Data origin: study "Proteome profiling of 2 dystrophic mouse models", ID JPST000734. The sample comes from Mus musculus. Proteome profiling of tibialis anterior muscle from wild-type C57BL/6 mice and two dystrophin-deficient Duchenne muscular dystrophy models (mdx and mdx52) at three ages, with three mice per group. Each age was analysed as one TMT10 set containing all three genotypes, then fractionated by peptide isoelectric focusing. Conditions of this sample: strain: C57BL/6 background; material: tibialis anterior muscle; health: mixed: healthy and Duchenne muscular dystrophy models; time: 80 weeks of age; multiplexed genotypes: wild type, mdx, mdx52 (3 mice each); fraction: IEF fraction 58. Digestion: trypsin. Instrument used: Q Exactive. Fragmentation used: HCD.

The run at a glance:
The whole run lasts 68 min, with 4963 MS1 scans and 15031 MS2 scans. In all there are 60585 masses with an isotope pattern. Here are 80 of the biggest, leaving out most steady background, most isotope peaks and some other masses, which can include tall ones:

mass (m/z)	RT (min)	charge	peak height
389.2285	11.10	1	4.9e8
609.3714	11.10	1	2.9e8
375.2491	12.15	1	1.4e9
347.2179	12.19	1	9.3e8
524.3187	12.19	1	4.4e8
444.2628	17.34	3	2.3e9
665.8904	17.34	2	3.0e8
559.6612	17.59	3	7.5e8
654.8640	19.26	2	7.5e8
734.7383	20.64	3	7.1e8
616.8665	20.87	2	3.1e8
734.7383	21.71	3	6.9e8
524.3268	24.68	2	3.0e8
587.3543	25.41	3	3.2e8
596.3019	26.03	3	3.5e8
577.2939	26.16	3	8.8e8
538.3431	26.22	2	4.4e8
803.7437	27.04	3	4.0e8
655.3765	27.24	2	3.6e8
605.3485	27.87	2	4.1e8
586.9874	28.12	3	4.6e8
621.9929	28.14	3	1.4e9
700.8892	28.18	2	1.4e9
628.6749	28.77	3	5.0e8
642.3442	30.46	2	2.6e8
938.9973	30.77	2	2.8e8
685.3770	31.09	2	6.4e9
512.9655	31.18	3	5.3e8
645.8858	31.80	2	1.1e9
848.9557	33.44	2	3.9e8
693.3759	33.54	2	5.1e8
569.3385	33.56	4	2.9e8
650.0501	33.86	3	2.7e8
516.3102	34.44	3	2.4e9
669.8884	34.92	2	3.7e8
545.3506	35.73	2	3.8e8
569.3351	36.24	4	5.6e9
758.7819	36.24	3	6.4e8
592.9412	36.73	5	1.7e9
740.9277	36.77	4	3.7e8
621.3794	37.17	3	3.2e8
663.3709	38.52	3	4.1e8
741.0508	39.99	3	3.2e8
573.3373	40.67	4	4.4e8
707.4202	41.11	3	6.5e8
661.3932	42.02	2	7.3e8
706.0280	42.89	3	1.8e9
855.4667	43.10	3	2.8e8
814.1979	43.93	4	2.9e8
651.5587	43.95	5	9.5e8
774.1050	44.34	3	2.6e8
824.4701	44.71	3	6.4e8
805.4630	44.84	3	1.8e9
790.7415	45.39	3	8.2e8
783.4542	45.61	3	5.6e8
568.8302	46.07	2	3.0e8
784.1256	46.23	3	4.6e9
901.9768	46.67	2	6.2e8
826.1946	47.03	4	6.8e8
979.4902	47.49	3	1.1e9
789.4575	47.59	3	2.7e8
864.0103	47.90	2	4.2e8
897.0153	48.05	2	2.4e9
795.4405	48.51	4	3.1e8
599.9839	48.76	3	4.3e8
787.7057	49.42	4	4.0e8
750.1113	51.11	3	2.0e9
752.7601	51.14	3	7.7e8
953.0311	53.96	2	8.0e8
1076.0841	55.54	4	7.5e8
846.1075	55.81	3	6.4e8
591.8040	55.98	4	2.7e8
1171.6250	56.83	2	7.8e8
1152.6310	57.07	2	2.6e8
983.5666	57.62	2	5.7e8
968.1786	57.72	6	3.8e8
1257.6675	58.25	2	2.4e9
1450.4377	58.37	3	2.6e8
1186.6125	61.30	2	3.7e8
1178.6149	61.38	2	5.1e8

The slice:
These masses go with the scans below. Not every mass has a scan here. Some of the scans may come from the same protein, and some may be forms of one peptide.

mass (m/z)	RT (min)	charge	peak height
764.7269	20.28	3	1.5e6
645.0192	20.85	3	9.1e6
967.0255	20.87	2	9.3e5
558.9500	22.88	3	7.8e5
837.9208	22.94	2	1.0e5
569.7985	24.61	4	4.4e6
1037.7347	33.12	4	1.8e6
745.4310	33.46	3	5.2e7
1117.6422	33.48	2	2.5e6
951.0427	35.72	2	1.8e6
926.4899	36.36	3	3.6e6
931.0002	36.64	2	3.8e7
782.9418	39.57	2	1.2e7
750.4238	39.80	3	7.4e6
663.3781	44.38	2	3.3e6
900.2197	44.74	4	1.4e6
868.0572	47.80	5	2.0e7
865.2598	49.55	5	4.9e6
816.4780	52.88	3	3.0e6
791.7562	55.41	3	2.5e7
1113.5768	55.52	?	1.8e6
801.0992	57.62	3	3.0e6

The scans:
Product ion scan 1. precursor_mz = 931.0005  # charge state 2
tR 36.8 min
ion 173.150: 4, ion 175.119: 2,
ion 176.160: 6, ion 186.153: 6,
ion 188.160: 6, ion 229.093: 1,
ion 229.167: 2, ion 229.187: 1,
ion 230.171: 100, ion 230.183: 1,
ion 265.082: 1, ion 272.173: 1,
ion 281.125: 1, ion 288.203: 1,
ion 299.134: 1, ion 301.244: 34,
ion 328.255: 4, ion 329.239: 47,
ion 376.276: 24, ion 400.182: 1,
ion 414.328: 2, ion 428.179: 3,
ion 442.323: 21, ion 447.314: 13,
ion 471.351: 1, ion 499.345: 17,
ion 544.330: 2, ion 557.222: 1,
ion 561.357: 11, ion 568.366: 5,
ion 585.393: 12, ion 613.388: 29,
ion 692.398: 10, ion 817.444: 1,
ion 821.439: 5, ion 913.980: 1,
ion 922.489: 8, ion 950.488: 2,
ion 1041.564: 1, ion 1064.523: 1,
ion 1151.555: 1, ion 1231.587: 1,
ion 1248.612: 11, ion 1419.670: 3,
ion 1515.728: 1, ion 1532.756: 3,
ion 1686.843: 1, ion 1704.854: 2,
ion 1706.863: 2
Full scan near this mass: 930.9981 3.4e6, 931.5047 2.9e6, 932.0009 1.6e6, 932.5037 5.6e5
Matches: {"[TMT6plex]-VLGNPSNEEMNAK[TMT6plex]": "99%"}
Source protein: Myosin light chain 1/3, skeletal muscle isoform (Myl1, P05977)
Fragment ions:
376.276  y1
447.314  y2
561.357  y3
692.398  y4
821.439  y5
950.488  y6
1064.523  y7
1151.555  y8
1248.612  y9
1419.670  y11
1532.756  y12
329.239  b1
442.323  b2
499.345  b3
613.388  b4
544.330  y3-17
1231.587  y9-17
1515.728  y12-17
301.244  a1
414.328  a2
471.351  a3
585.393  a4
922.489  p-17^2
281.125  internal NPS-18
299.134  internal NPS
428.179  internal PSNE
557.222  internal PSNEE
230.171  cleaved tag

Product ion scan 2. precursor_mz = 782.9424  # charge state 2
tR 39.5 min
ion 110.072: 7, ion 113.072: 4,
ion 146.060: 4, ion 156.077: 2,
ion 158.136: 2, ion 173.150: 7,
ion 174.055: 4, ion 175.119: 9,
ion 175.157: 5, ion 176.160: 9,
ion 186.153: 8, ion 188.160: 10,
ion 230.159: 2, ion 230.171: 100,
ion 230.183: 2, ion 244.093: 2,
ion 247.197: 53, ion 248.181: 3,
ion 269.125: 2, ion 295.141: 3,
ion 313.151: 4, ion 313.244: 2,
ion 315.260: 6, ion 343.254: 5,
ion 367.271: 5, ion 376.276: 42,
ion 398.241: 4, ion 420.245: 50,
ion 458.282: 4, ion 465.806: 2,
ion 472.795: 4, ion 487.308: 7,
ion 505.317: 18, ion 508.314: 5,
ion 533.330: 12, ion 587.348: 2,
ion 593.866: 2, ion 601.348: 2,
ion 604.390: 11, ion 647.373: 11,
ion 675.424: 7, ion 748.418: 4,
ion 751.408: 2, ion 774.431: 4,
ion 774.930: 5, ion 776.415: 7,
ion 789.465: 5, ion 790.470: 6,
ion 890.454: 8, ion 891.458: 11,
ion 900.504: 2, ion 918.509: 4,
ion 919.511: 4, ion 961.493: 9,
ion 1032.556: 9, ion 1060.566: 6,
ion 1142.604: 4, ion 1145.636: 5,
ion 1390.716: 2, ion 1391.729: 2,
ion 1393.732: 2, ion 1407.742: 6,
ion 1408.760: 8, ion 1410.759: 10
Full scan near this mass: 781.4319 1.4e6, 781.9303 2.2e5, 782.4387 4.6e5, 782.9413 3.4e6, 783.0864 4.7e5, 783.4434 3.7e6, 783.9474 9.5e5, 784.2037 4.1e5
Matches: {"[TMT6plex]-W[Trp->Kynurenin]LNENAVEK[TMT6plex]": "90%"}
Source protein: Adenosylhomocysteinase (Ahcy, P50247)
Fragment ions:
376.276  y1
505.317  y2
604.390  y3
675.424  y4
789.465  y5
918.509  y6
1032.556  y7
1145.636  y8
420.245  b1
533.330  b2
647.373  b3
776.415  b4
890.454  b5
961.493  b6
1060.566  b7
487.308  y2-18
900.504  y6-18
748.418  a4
774.431  p-17^2
230.171  cleaved tag
774.930  p-17^2 iso1
919.511  y6 iso1

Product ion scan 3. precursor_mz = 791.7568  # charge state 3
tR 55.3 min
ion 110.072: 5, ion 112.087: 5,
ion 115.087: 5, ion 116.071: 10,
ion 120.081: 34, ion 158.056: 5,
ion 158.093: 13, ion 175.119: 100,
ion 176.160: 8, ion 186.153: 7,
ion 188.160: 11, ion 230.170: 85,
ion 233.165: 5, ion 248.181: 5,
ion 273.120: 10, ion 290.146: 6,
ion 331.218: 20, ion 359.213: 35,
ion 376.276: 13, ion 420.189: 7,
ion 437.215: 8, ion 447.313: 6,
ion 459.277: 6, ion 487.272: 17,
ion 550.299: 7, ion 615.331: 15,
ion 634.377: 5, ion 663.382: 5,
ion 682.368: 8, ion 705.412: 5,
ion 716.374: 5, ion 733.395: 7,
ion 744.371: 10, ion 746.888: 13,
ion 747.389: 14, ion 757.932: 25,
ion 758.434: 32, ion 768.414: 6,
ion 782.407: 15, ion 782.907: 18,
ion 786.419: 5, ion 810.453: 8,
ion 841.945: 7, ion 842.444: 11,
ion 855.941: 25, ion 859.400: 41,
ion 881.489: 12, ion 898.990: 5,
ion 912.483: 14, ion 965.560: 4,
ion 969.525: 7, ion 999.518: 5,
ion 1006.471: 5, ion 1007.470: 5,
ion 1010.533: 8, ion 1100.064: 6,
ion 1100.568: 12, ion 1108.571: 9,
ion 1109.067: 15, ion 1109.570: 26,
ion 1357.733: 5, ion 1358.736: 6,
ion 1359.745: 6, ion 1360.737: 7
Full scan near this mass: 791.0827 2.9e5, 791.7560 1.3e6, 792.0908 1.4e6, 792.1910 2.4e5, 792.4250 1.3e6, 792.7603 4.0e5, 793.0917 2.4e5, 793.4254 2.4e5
Matches: {"[TMT6plex]-EQQEDFK[TMT6plex]EAFLLFDR": "99%"}
Source protein: Myosin light chain 1/3, skeletal muscle isoform (Myl1, P05977)
Fragment ions:
175.119  y1
290.146  y2
437.215  y3
550.299  y4
663.382  y5
810.453  y6
881.489  y7
1010.533  y8
757.932  y10^2
359.213  b1
487.272  b2
615.331  b3
744.371  b4
859.400  b5
1006.471  b6
682.368  b7^2
746.888  b8^2
782.407  b9^2
855.941  b10^2
912.483  b11^2
1100.064  b14^2
158.093  y1-17
273.120  y2-17
420.189  y3-17
999.518  y14-17^2
331.218  a1
459.277  a2
716.374  a4
634.377  internal FK[TMT6plex]E
705.412  internal FK[TMT6plex]EA
112.087  Imm-R-17
120.081  Imm-F
230.170  cleaved tag
747.389  b8^2 iso1
758.434  y10^2 iso1
782.907  b9^2 iso1
1007.470  b6 iso1
1100.568  b14^2 iso1

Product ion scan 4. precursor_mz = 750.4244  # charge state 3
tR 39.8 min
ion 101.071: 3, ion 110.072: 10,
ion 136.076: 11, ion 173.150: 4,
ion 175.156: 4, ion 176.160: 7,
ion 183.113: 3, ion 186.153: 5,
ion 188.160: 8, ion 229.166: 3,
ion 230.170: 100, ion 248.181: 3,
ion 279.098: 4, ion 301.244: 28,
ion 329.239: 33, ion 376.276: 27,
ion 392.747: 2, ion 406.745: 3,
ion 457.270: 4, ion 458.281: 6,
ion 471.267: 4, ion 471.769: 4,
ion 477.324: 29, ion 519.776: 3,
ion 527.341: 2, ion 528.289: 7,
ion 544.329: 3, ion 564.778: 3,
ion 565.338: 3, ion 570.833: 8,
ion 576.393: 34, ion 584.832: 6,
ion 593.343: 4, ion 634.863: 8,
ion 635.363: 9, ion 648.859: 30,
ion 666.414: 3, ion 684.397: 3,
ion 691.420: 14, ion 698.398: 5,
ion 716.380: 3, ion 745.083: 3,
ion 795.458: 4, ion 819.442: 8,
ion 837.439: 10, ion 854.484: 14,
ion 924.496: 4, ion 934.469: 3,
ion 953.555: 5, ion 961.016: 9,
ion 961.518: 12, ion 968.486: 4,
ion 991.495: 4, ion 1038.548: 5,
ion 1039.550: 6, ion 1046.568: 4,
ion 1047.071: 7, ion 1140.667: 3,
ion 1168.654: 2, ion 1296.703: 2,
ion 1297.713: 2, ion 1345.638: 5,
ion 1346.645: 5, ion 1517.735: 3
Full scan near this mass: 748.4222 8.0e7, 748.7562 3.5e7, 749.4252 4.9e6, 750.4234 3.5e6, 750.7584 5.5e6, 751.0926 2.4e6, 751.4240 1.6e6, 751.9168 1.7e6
Matches: {"[TMT6plex]-VPTREENLQVYN[Deamidated]VTK[TMT6plex]": "99%"}
Source protein: Triadin (Trdn, E9Q9K5)
Fragment ions:
376.276  y1
477.324  y2
576.393  y3
691.420  y4
854.484  y5
953.555  y6
961.016  y14^2
329.239  b1
527.341  b3
406.745  b5^2
471.267  b6^2
528.289  b7^2
1168.654  b8
584.832  b8^2
1296.703  b9
648.859  b9^2
698.398  b10^2
837.439  b12^2
666.414  b4-17
795.458  b5-17
924.496  b6-17
1038.548  b7-17
519.776  b7-17^2
301.244  a1
279.098  internal YN[Deamidated]
101.071  Imm-Q
136.076  Imm-Y
230.170  cleaved tag
471.769  b6^2 iso1
961.518  y14^2 iso1
1039.550  b7-17 iso1
1297.713  b9 iso1

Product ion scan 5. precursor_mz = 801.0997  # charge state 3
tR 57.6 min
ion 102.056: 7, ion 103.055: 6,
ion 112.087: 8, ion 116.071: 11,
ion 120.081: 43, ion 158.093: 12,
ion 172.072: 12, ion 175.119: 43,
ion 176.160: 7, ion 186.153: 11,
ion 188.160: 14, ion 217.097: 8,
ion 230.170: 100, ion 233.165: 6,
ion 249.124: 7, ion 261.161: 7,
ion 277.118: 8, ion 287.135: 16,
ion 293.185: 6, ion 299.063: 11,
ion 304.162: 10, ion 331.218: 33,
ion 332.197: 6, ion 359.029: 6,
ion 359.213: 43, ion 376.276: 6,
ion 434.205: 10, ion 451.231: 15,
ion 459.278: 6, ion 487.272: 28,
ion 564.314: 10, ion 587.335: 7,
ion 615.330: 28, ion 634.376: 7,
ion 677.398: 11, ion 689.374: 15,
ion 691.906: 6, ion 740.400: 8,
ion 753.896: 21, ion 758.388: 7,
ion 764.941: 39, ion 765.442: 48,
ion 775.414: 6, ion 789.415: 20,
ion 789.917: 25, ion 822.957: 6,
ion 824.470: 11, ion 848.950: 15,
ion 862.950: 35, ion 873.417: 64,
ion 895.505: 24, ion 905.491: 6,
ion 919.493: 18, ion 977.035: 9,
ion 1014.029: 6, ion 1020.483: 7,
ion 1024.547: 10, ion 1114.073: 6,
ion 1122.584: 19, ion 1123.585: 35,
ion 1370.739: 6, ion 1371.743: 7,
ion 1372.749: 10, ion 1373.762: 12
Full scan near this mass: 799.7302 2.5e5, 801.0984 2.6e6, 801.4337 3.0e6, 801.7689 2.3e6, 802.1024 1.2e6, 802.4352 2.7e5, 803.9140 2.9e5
Matches: no reliable match

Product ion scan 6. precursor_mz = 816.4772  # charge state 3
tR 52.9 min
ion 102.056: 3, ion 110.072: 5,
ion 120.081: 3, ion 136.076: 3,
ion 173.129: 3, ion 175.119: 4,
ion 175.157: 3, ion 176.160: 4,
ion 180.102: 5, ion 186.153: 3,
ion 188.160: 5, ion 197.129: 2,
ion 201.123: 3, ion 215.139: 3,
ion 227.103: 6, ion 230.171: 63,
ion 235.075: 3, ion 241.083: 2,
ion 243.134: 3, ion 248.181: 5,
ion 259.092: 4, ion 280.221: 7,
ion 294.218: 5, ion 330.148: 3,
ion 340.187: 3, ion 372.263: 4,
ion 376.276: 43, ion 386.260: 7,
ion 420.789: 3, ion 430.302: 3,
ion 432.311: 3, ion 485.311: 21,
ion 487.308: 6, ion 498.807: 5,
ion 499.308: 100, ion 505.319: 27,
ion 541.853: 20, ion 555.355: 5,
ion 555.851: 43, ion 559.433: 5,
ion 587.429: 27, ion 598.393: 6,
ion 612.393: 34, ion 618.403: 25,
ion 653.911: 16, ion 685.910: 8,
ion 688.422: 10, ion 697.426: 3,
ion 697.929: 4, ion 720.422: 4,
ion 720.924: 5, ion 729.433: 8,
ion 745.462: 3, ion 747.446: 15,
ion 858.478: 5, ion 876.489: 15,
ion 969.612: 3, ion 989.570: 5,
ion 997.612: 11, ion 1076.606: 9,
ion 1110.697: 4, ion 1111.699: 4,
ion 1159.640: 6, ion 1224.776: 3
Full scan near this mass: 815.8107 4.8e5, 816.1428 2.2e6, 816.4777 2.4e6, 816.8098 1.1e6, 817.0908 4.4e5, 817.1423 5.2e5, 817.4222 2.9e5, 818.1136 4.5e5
Matches: {"[TMT6plex]-K[TMT6plex]PSPEILM[Oxidation]SLEELEK[TMT6plex] via the M+1 peak": "99%"}
Source protein: Intermembrane lipid transfer protein VPS13A (Vps13a, Q5H8C4)
Fragment ions:
376.276  y1
505.319  y2
618.403  y3
747.446  y4
876.489  y5
989.570  y6
1076.606  y7
587.429  b1
294.218  b1^2
386.260  b3^2
997.612  b5
499.308  b5^2
1110.697  b6
555.851  b6^2
612.393  b7^2
685.910  b8^2
729.433  b9^2
487.308  y2-18
858.478  y5-18
1159.640  y8-64
720.422  b9-18^2
559.433  a1
969.612  a5
173.129  internal SL-28
201.123  internal SL
215.139  internal EI-28
227.103  internal PE
235.075  internal M[Oxidation]S
241.083  internal EE-18
243.134  internal EI
259.092  internal EE
340.187  internal PEI
102.056  Imm-E
230.171  cleaved tag
720.924  b9-18^2 iso1
1111.699  b6 iso1

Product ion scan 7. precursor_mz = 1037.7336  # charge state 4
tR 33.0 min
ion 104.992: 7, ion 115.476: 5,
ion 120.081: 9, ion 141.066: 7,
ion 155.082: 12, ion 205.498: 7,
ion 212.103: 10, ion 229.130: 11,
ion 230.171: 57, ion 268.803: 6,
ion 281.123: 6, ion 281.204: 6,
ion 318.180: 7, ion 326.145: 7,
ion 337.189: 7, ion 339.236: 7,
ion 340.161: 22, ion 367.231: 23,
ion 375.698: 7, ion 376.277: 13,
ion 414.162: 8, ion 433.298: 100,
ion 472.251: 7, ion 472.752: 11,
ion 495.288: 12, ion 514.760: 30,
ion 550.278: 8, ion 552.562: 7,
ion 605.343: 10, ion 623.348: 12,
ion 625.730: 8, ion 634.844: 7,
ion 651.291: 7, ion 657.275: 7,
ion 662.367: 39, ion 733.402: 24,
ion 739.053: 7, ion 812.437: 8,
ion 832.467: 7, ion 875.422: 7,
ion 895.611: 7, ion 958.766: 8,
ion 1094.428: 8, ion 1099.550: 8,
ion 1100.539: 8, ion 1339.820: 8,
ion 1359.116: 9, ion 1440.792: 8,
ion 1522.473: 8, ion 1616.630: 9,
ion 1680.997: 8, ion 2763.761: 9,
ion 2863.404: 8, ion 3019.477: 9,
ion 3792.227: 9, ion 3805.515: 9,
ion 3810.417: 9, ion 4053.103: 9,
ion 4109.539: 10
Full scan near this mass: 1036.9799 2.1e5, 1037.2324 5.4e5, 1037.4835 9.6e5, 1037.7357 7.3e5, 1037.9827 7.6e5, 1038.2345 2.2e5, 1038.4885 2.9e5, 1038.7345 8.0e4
Matches: none found

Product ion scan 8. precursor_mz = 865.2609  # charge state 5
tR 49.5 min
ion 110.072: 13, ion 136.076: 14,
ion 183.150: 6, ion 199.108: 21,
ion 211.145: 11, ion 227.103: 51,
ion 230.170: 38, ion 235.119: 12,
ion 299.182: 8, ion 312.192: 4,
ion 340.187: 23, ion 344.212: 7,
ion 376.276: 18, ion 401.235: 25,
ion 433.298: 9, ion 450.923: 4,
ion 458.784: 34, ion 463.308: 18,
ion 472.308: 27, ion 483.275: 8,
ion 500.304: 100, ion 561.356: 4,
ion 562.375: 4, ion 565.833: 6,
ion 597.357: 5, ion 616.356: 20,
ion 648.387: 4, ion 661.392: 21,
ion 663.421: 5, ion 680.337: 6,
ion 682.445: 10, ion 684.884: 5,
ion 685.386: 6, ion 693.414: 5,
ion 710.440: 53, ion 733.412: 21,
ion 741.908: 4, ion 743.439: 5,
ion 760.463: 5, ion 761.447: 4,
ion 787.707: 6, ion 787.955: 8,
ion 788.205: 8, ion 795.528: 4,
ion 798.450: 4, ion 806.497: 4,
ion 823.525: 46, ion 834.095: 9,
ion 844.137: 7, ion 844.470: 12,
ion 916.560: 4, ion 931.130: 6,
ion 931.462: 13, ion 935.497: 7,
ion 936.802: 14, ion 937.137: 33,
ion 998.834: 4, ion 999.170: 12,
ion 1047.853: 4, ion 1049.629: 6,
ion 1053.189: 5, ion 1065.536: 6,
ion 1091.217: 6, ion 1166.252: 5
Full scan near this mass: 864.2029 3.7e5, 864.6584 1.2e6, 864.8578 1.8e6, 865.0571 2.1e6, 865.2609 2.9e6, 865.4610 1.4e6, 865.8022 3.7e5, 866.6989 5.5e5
Matches: {"[TMT6plex]-NGVPLLPELYSVPPDRVDEEYQNPHTVDRVPMGK[TMT6plex] via the M+3 peak": "95%"}
Source protein: Phosphorylase b kinase regulatory subunit alpha, skeletal muscle isoform (Phka1, P18826)
Fragment ions:
376.276  y1
433.298  y2
661.392  y4
760.463  y5
916.560  y6
458.784  y6^2
565.833  y8^2
616.356  y9^2
684.884  y10^2
733.412  y11^2
936.802  y22^3
998.834  y24^3
1053.189  y25^3
1166.252  y28^3
344.212  b1
401.235  b2
500.304  b3
597.357  b4
710.440  b5
823.525  b6
1049.629  b8
743.439  y5-17
483.275  b3-17
693.414  b5-17
806.497  b6-17
472.308  a3
682.445  a5
795.528  a6
183.150  internal PL-28
199.108  internal PE-28
211.145  internal PL
227.103  internal PE
235.119  internal PH
340.187  internal LPE
680.337  internal PPDRVD
110.072  Imm-H
136.076  Imm-Y
230.170  cleaved tag
685.386  y10^2 iso1
937.137  y22^3 iso1
999.170  y24^3 iso1

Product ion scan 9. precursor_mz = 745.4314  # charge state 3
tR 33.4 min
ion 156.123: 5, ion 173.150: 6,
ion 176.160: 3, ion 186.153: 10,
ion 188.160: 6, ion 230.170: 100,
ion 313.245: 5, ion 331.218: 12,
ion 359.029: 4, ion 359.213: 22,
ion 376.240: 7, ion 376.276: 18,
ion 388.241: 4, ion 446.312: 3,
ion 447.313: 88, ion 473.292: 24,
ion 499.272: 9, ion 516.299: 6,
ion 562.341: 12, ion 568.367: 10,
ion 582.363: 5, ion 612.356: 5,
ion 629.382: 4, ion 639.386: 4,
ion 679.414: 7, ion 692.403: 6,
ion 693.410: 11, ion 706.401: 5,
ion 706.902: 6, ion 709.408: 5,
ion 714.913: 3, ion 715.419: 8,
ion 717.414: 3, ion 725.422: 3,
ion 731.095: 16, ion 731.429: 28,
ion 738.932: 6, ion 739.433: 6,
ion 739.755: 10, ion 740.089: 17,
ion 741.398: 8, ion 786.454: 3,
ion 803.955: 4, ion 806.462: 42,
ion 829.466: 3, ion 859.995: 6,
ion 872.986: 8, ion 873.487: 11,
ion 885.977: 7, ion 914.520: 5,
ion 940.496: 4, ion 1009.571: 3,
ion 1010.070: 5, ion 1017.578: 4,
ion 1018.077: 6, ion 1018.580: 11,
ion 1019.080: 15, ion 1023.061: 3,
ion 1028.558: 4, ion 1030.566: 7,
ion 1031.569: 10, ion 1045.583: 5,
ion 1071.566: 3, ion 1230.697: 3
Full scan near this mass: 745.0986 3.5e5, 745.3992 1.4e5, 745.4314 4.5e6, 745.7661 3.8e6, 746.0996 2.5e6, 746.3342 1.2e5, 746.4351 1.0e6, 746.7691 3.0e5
Matches: {"[TMT6plex]-ER[Deamidated]IEAQNK[TMT6plex]PFDAK[TMT6plex]": "90%"}
Source protein: Myosin-4 (Myh4, Q5SX39) (or a close relative)
Fragment ions:
376.276  y1
447.313  y2
562.341  y3
709.408  y4
806.462  y5
582.363  y6^2
639.386  y7^2
738.932  y9^2
859.995  y11^2
359.213  b1
516.299  b2
629.382  b3
829.466  b5
1071.566  b7
714.913  b8^2
499.272  b2-17
612.356  b3-17
741.398  b4-17
940.496  b6-17
706.401  b8-17^2
885.977  b11-17^2
331.218  a1
739.433  p-18^3
739.755  p-17^3
717.414  internal K[TMT6plex]PFD
230.170  cleaved tag
706.902  b8-17^2 iso1
740.089  p-17^3 iso1

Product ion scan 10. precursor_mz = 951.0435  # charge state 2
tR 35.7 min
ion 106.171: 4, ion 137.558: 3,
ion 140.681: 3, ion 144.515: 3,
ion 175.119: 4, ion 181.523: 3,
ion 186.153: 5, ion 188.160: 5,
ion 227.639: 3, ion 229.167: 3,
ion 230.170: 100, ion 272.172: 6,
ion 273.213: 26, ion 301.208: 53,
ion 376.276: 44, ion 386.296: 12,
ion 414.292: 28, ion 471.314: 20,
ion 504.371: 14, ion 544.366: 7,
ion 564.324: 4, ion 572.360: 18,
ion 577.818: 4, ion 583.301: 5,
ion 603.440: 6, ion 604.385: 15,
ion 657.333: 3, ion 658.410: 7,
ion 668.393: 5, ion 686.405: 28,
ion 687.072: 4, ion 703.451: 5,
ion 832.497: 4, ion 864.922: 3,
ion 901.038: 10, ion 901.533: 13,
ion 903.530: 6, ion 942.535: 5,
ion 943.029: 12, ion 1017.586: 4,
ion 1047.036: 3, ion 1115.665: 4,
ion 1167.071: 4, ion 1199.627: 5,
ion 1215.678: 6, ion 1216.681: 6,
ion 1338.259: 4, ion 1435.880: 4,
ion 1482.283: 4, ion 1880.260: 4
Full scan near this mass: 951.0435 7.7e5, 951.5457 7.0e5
Matches: {"[TMT6plex]-ALGTNPTNAEVK[Succinyl]K[TMT6plex]": "85%"}
Source protein: Myosin light chain 1/3, skeletal muscle isoform (Myl1, P05977)
Fragment ions:
376.276  y1
604.385  y2
703.451  y3
832.497  y4
903.530  y5
1017.586  y6
1215.678  y8
301.208  b1
414.292  b2
471.314  b3
572.360  b4
686.405  b5
668.393  b5-18
273.213  a1
386.296  a2
544.366  a4
658.410  a5
942.535  p-17^2
230.170  cleaved tag
1216.681  y8 iso1

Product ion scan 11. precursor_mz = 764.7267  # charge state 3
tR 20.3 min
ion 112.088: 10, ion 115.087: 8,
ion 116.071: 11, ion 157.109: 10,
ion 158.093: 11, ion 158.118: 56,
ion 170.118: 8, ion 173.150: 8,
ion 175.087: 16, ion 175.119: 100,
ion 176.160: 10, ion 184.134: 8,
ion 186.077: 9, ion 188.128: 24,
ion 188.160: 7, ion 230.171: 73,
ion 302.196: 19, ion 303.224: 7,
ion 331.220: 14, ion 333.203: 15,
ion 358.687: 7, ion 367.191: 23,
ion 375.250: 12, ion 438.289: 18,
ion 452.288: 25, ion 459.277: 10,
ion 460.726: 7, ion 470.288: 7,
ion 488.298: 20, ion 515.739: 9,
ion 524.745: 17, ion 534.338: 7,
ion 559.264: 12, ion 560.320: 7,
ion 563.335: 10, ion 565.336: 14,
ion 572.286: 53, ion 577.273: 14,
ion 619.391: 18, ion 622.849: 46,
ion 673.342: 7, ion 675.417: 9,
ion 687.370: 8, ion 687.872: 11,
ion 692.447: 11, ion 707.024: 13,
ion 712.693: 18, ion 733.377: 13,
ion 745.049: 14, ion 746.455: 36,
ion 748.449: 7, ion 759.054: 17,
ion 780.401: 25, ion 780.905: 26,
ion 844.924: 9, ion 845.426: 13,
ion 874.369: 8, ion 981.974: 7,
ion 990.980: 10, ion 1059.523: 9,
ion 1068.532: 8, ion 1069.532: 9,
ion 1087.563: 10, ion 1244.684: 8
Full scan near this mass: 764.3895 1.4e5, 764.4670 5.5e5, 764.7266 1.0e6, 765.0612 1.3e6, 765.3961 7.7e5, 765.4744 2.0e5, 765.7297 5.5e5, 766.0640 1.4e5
Matches: {"[TMT6plex]-TQSK[TMT6plex]PEDEADEW[Oxidation]ARR": "60%"}
Source protein: LIM domain-binding protein 3 (Ldb3, Q9JKS4), if the peptide is right
Fragment ions:
175.119  y1
733.377  y5
367.191  y5^2
524.745  y8^2
331.220  b1
459.277  b2
452.288  b4^2
565.336  b6^2
1244.684  b7
622.849  b7^2
687.370  b8^2
780.401  b10^2
844.924  b11^2
1059.523  b14^2
157.109  y1-18
158.093  y1-17
515.739  y8-18^2
303.224  a1
759.054  p-17^3
559.264  internal EW[Oxidation]AR
112.088  Imm-R-17
230.171  cleaved tag
687.872  b8^2 iso1
780.905  b10^2 iso1
845.426  b11^2 iso1

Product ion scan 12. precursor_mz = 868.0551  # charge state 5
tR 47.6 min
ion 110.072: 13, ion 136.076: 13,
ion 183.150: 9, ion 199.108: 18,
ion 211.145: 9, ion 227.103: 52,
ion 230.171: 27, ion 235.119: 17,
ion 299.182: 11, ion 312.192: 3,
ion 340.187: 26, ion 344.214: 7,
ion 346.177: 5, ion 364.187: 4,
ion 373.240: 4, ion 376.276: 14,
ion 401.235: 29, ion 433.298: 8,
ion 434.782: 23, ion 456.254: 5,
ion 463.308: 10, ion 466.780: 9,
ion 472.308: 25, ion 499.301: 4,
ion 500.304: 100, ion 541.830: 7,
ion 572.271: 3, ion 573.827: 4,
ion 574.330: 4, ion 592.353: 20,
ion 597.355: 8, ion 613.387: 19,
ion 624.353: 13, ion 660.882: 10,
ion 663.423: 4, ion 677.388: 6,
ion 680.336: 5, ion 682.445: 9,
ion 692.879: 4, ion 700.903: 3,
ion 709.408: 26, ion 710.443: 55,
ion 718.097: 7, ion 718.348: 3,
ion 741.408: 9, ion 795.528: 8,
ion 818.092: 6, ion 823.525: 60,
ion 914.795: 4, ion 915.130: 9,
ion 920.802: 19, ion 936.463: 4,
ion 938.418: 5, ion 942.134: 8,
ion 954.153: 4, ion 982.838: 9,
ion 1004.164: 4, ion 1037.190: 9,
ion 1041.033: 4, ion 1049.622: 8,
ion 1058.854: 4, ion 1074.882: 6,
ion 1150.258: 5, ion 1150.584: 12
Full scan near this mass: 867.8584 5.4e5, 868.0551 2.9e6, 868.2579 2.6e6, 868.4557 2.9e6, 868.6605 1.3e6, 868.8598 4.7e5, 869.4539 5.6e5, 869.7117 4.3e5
Matches: {"[TMT6plex]-NGVPLLPELYSVPPDRVDEEYQN[Deamidated]PHTVDRVPM[Oxidation]GK[TMT6plex]": "15%", "[TMT6plex]-NGVPLLPELYSVPPDR[Deamidated]VDEEYQNPHTVDRVPM[Oxidation]GK[TMT6plex]": "10%", "[TMT6plex]-NGVPLLPELYSVPPDRVDEEYQ[Deamidated]NPHTVDRVPM[Oxidation]GK[TMT6plex]": "5%"}
Source protein: Phosphorylase b kinase regulatory subunit alpha, skeletal muscle isoform (Phka1, P18826), if the peptide is right
Fragment ions (top candidate):
376.276  y1
433.298  y2
677.388  y4
466.780  y6^2
573.827  y8^2
624.353  y9^2
692.879  y10^2
741.408  y11^2
1058.854  y25^3
344.214  b1
401.235  b2
500.304  b3
597.355  b4
710.443  b5
823.525  b6
1049.622  b8
613.387  y4-64
434.782  y6-64^2
541.830  y8-64^2
592.353  y9-64^2
660.882  y10-64^2
709.408  y11-64^2
373.240  a2
472.308  a3
682.445  a5
795.528  a6
183.150  internal PL-28
199.108  internal PE-28
211.145  internal PL
227.103  internal PE
235.119  internal PH
340.187  internal LPE
346.177  internal LYS-18
364.187  internal LYS
680.336  internal PPDRVD
110.072  Imm-H
136.076  Imm-Y
230.171  cleaved tag
574.330  y8^2 iso1

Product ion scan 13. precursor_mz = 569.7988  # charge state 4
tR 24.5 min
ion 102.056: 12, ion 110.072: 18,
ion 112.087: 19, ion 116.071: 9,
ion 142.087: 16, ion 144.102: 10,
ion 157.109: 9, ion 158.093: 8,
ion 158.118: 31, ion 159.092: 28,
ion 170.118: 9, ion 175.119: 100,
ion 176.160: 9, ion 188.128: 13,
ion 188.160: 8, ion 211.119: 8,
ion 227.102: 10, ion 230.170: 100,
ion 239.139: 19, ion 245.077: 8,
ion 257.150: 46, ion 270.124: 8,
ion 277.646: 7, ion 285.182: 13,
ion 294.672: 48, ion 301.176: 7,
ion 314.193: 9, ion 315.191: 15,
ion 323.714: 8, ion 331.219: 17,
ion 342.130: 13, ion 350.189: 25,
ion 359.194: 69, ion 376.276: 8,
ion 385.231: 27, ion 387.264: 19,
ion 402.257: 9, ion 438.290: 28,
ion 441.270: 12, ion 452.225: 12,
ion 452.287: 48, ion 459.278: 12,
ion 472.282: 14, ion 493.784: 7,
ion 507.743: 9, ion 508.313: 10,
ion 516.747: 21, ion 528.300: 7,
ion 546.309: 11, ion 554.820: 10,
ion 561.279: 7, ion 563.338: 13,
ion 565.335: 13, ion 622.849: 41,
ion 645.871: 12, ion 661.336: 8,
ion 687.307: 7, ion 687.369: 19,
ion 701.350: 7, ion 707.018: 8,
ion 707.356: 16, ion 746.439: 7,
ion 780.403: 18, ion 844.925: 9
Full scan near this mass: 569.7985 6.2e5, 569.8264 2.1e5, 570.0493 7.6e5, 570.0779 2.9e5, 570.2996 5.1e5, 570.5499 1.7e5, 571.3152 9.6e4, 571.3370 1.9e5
Matches: {"[TMT6plex]-TQSK[TMT6plex]PEDEADEWARR": "99%"}
Source protein: LIM domain-binding protein 3 (Ldb3, Q9JKS4)
Fragment ions:
175.119  y1
402.257  y3
294.672  y4^2
359.194  y5^2
452.225  y7^2
516.747  y8^2
687.307  y11^2
331.219  b1
459.278  b2
546.309  b3
452.287  b4^2
565.335  b6^2
622.849  b7^2
687.369  b8^2
780.403  b10^2
844.925  b11^2
157.109  y1-18
158.093  y1-17
314.193  y2-17
385.231  y3-17
350.189  y5-18^2
507.743  y8-18^2
441.270  b2-18
528.300  b3-18
227.102  internal PE
245.077  internal ED
342.130  internal PED
102.056  Imm-E
112.087  Imm-R-17
159.092  Imm-W
230.170  cleaved tag

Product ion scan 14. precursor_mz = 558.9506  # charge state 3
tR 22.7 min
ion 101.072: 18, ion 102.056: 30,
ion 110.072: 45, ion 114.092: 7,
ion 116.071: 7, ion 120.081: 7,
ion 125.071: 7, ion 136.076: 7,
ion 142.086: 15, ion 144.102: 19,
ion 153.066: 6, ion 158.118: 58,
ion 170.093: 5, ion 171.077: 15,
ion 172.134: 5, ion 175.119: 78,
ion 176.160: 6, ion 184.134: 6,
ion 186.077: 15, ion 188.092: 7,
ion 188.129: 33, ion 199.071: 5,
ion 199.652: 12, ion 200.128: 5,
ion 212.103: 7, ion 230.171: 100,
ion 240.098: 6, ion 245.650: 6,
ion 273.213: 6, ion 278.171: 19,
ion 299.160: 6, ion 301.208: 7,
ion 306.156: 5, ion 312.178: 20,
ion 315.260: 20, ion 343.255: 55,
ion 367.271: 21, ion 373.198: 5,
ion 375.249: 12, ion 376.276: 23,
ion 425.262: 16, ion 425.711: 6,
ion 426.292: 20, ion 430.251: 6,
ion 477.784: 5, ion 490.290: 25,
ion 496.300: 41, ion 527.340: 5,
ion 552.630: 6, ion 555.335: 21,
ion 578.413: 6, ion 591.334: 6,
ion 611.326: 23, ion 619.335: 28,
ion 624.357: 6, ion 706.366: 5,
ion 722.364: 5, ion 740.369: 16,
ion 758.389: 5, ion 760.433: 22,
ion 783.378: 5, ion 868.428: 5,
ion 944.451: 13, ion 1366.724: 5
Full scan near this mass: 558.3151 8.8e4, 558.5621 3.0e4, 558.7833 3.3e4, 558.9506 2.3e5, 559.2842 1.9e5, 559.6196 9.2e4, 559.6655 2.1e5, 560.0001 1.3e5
Matches: {"[TMT6plex]-IM[Oxidation]ESTQEDALHR": "99%"}
Source protein: Golgb1 protein (Golgb1, B2RWW2)
Fragment ions:
175.119  y1
312.178  y2
425.262  y3
496.300  y4
611.326  y5
740.369  y6
868.428  y7
343.255  b1
490.290  b2
619.335  b3
706.366  b4
722.364  y6-18
425.711  y7-18^2
426.292  b2-64
555.335  b3-64
315.260  a1
591.334  a3
101.072  Imm-Q
102.056  Imm-E
110.072  Imm-H
230.171  cleaved tag

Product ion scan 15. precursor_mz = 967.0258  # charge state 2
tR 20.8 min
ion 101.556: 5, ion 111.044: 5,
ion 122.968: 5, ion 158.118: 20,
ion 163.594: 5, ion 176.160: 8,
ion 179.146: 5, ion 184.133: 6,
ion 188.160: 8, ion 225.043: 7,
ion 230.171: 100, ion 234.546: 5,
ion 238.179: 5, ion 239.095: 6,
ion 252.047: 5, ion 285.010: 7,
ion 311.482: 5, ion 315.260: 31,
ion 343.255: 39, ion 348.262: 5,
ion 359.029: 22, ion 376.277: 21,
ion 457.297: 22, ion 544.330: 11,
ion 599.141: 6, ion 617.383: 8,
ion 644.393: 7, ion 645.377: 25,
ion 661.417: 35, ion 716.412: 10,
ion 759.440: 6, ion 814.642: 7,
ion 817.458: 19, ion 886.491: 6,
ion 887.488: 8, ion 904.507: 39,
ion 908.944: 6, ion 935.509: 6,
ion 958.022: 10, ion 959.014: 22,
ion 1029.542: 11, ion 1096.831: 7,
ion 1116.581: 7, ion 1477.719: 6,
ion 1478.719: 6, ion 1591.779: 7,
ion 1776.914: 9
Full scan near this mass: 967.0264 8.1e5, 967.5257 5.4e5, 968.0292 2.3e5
Matches: {"[TMT6plex]-INSTATPDQDREK[TMT6plex]": "99%"}
Source protein: STE20-like serine/threonine-protein kinase (Slk, O54988)
Fragment ions:
376.277  y1
661.417  y3
904.507  y5
1116.581  y7
343.255  b1
457.297  b2
544.330  b3
645.377  b4
716.412  b5
817.458  b6
1029.542  b8
644.393  y3-17
886.491  y5-18
887.488  y5-17
315.260  a1
617.383  a4
958.022  p-18^2
230.171  cleaved tag

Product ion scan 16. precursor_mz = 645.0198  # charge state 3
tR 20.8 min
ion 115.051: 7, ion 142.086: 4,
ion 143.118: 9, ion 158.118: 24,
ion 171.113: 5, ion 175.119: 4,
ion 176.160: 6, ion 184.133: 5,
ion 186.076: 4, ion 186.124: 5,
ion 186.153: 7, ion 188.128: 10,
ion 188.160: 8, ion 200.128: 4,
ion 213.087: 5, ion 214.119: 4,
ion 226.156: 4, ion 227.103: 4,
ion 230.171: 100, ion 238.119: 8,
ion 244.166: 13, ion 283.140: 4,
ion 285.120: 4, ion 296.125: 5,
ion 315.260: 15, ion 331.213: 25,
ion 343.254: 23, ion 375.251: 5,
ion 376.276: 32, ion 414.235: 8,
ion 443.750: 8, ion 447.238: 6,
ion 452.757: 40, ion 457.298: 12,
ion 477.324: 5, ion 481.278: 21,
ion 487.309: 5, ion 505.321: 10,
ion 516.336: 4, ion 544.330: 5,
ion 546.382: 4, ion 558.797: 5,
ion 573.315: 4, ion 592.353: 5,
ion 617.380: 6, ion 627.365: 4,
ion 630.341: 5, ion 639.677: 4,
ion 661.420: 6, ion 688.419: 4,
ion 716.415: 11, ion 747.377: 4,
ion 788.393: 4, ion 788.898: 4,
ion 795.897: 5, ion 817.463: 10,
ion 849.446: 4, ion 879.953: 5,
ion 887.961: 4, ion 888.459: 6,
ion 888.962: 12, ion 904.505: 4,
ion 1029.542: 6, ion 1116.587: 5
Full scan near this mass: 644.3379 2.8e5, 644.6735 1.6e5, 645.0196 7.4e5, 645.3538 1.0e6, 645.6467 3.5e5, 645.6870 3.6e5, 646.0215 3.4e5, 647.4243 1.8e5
The same neutral mass as scan 15, at another charge and at about the same time. Recurring here: scan 15's b3, b5, b6, b8, y1, y3, y5 and y7.
Matches: {"[TMT6plex]-INSTATPDQDREK[TMT6plex]": "99%"}
Source protein: STE20-like serine/threonine-protein kinase (Slk, O54988)
Fragment ions:
376.276  y1
505.321  y2
661.420  y3
331.213  y3^2
904.505  y5
452.757  y5^2
1116.587  y7
558.797  y7^2
795.897  y12^2
343.254  b1
457.298  b2
544.330  b3
716.415  b5
817.463  b6
1029.542  b8
487.309  y2-18
443.750  y5-18^2
627.365  b4-18
315.260  a1
516.336  a3
688.419  a5
230.171  cleaved tag

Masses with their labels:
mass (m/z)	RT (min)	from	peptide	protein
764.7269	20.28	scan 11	[TMT6plex]-TQSK[TMT6plex]PEDEADEW[Oxidation]ARR (uncertain)	Ldb3, if the peptide is right
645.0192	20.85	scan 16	[TMT6plex]-INSTATPDQDREK[TMT6plex]	Slk
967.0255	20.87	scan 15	[TMT6plex]-INSTATPDQDREK[TMT6plex]	Slk
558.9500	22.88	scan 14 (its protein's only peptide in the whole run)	[TMT6plex]-IM[Oxidation]ESTQEDALHR	Golgb1 (rests on one peptide)
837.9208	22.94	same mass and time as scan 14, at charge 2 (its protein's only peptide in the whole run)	[TMT6plex]-IM[Oxidation]ESTQEDALHR	Golgb1 (rests on one peptide)
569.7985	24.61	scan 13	[TMT6plex]-TQSK[TMT6plex]PEDEADEWARR	Ldb3
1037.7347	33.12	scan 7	unknown	-
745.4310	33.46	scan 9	[TMT6plex]-ER[Deamidated]IEAQNK[TMT6plex]PFDAK[TMT6plex]	Myh4 (or a close relative)
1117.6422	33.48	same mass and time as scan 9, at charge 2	[TMT6plex]-ER[Deamidated]IEAQNK[TMT6plex]PFDAK[TMT6plex]	Myh4 (or a close relative)
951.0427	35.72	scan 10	[TMT6plex]-ALGTNPTNAEVK[Succinyl]K[TMT6plex]	Myl1
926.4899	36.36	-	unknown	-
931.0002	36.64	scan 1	[TMT6plex]-VLGNPSNEEMNAK[TMT6plex]	Myl1
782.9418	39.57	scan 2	[TMT6plex]-W[Trp->Kynurenin]LNENAVEK[TMT6plex]	Ahcy
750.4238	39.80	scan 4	[TMT6plex]-VPTREENLQVYN[Deamidated]VTK[TMT6plex]	Trdn
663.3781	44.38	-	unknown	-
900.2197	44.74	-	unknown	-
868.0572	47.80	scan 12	[TMT6plex]-NGVPLLPELYSVPPDRVDEEYQN[Deamidated]PHTVDRVPM[Oxidation]GK[TMT6plex] (only a guess)	Phka1, if the peptide is right
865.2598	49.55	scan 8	[TMT6plex]-NGVPLLPELYSVPPDRVDEEYQNPHTVDRVPMGK[TMT6plex] via the M+3 peak	Phka1
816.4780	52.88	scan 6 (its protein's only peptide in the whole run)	[TMT6plex]-K[TMT6plex]PSPEILM[Oxidation]SLEELEK[TMT6plex] via the M+1 peak	Vps13a (rests on one peptide)
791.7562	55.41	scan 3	[TMT6plex]-EQQEDFK[TMT6plex]EAFLLFDR	Myl1
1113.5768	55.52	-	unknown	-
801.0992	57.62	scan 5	unknown	-

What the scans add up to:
- Scans 1, 3 and 10: 3 peptides of Myosin light chain 1/3, skeletal muscle isoform (Myl1, P05977). These scans cover residues 44-58 and 75-100 of its 188 residues.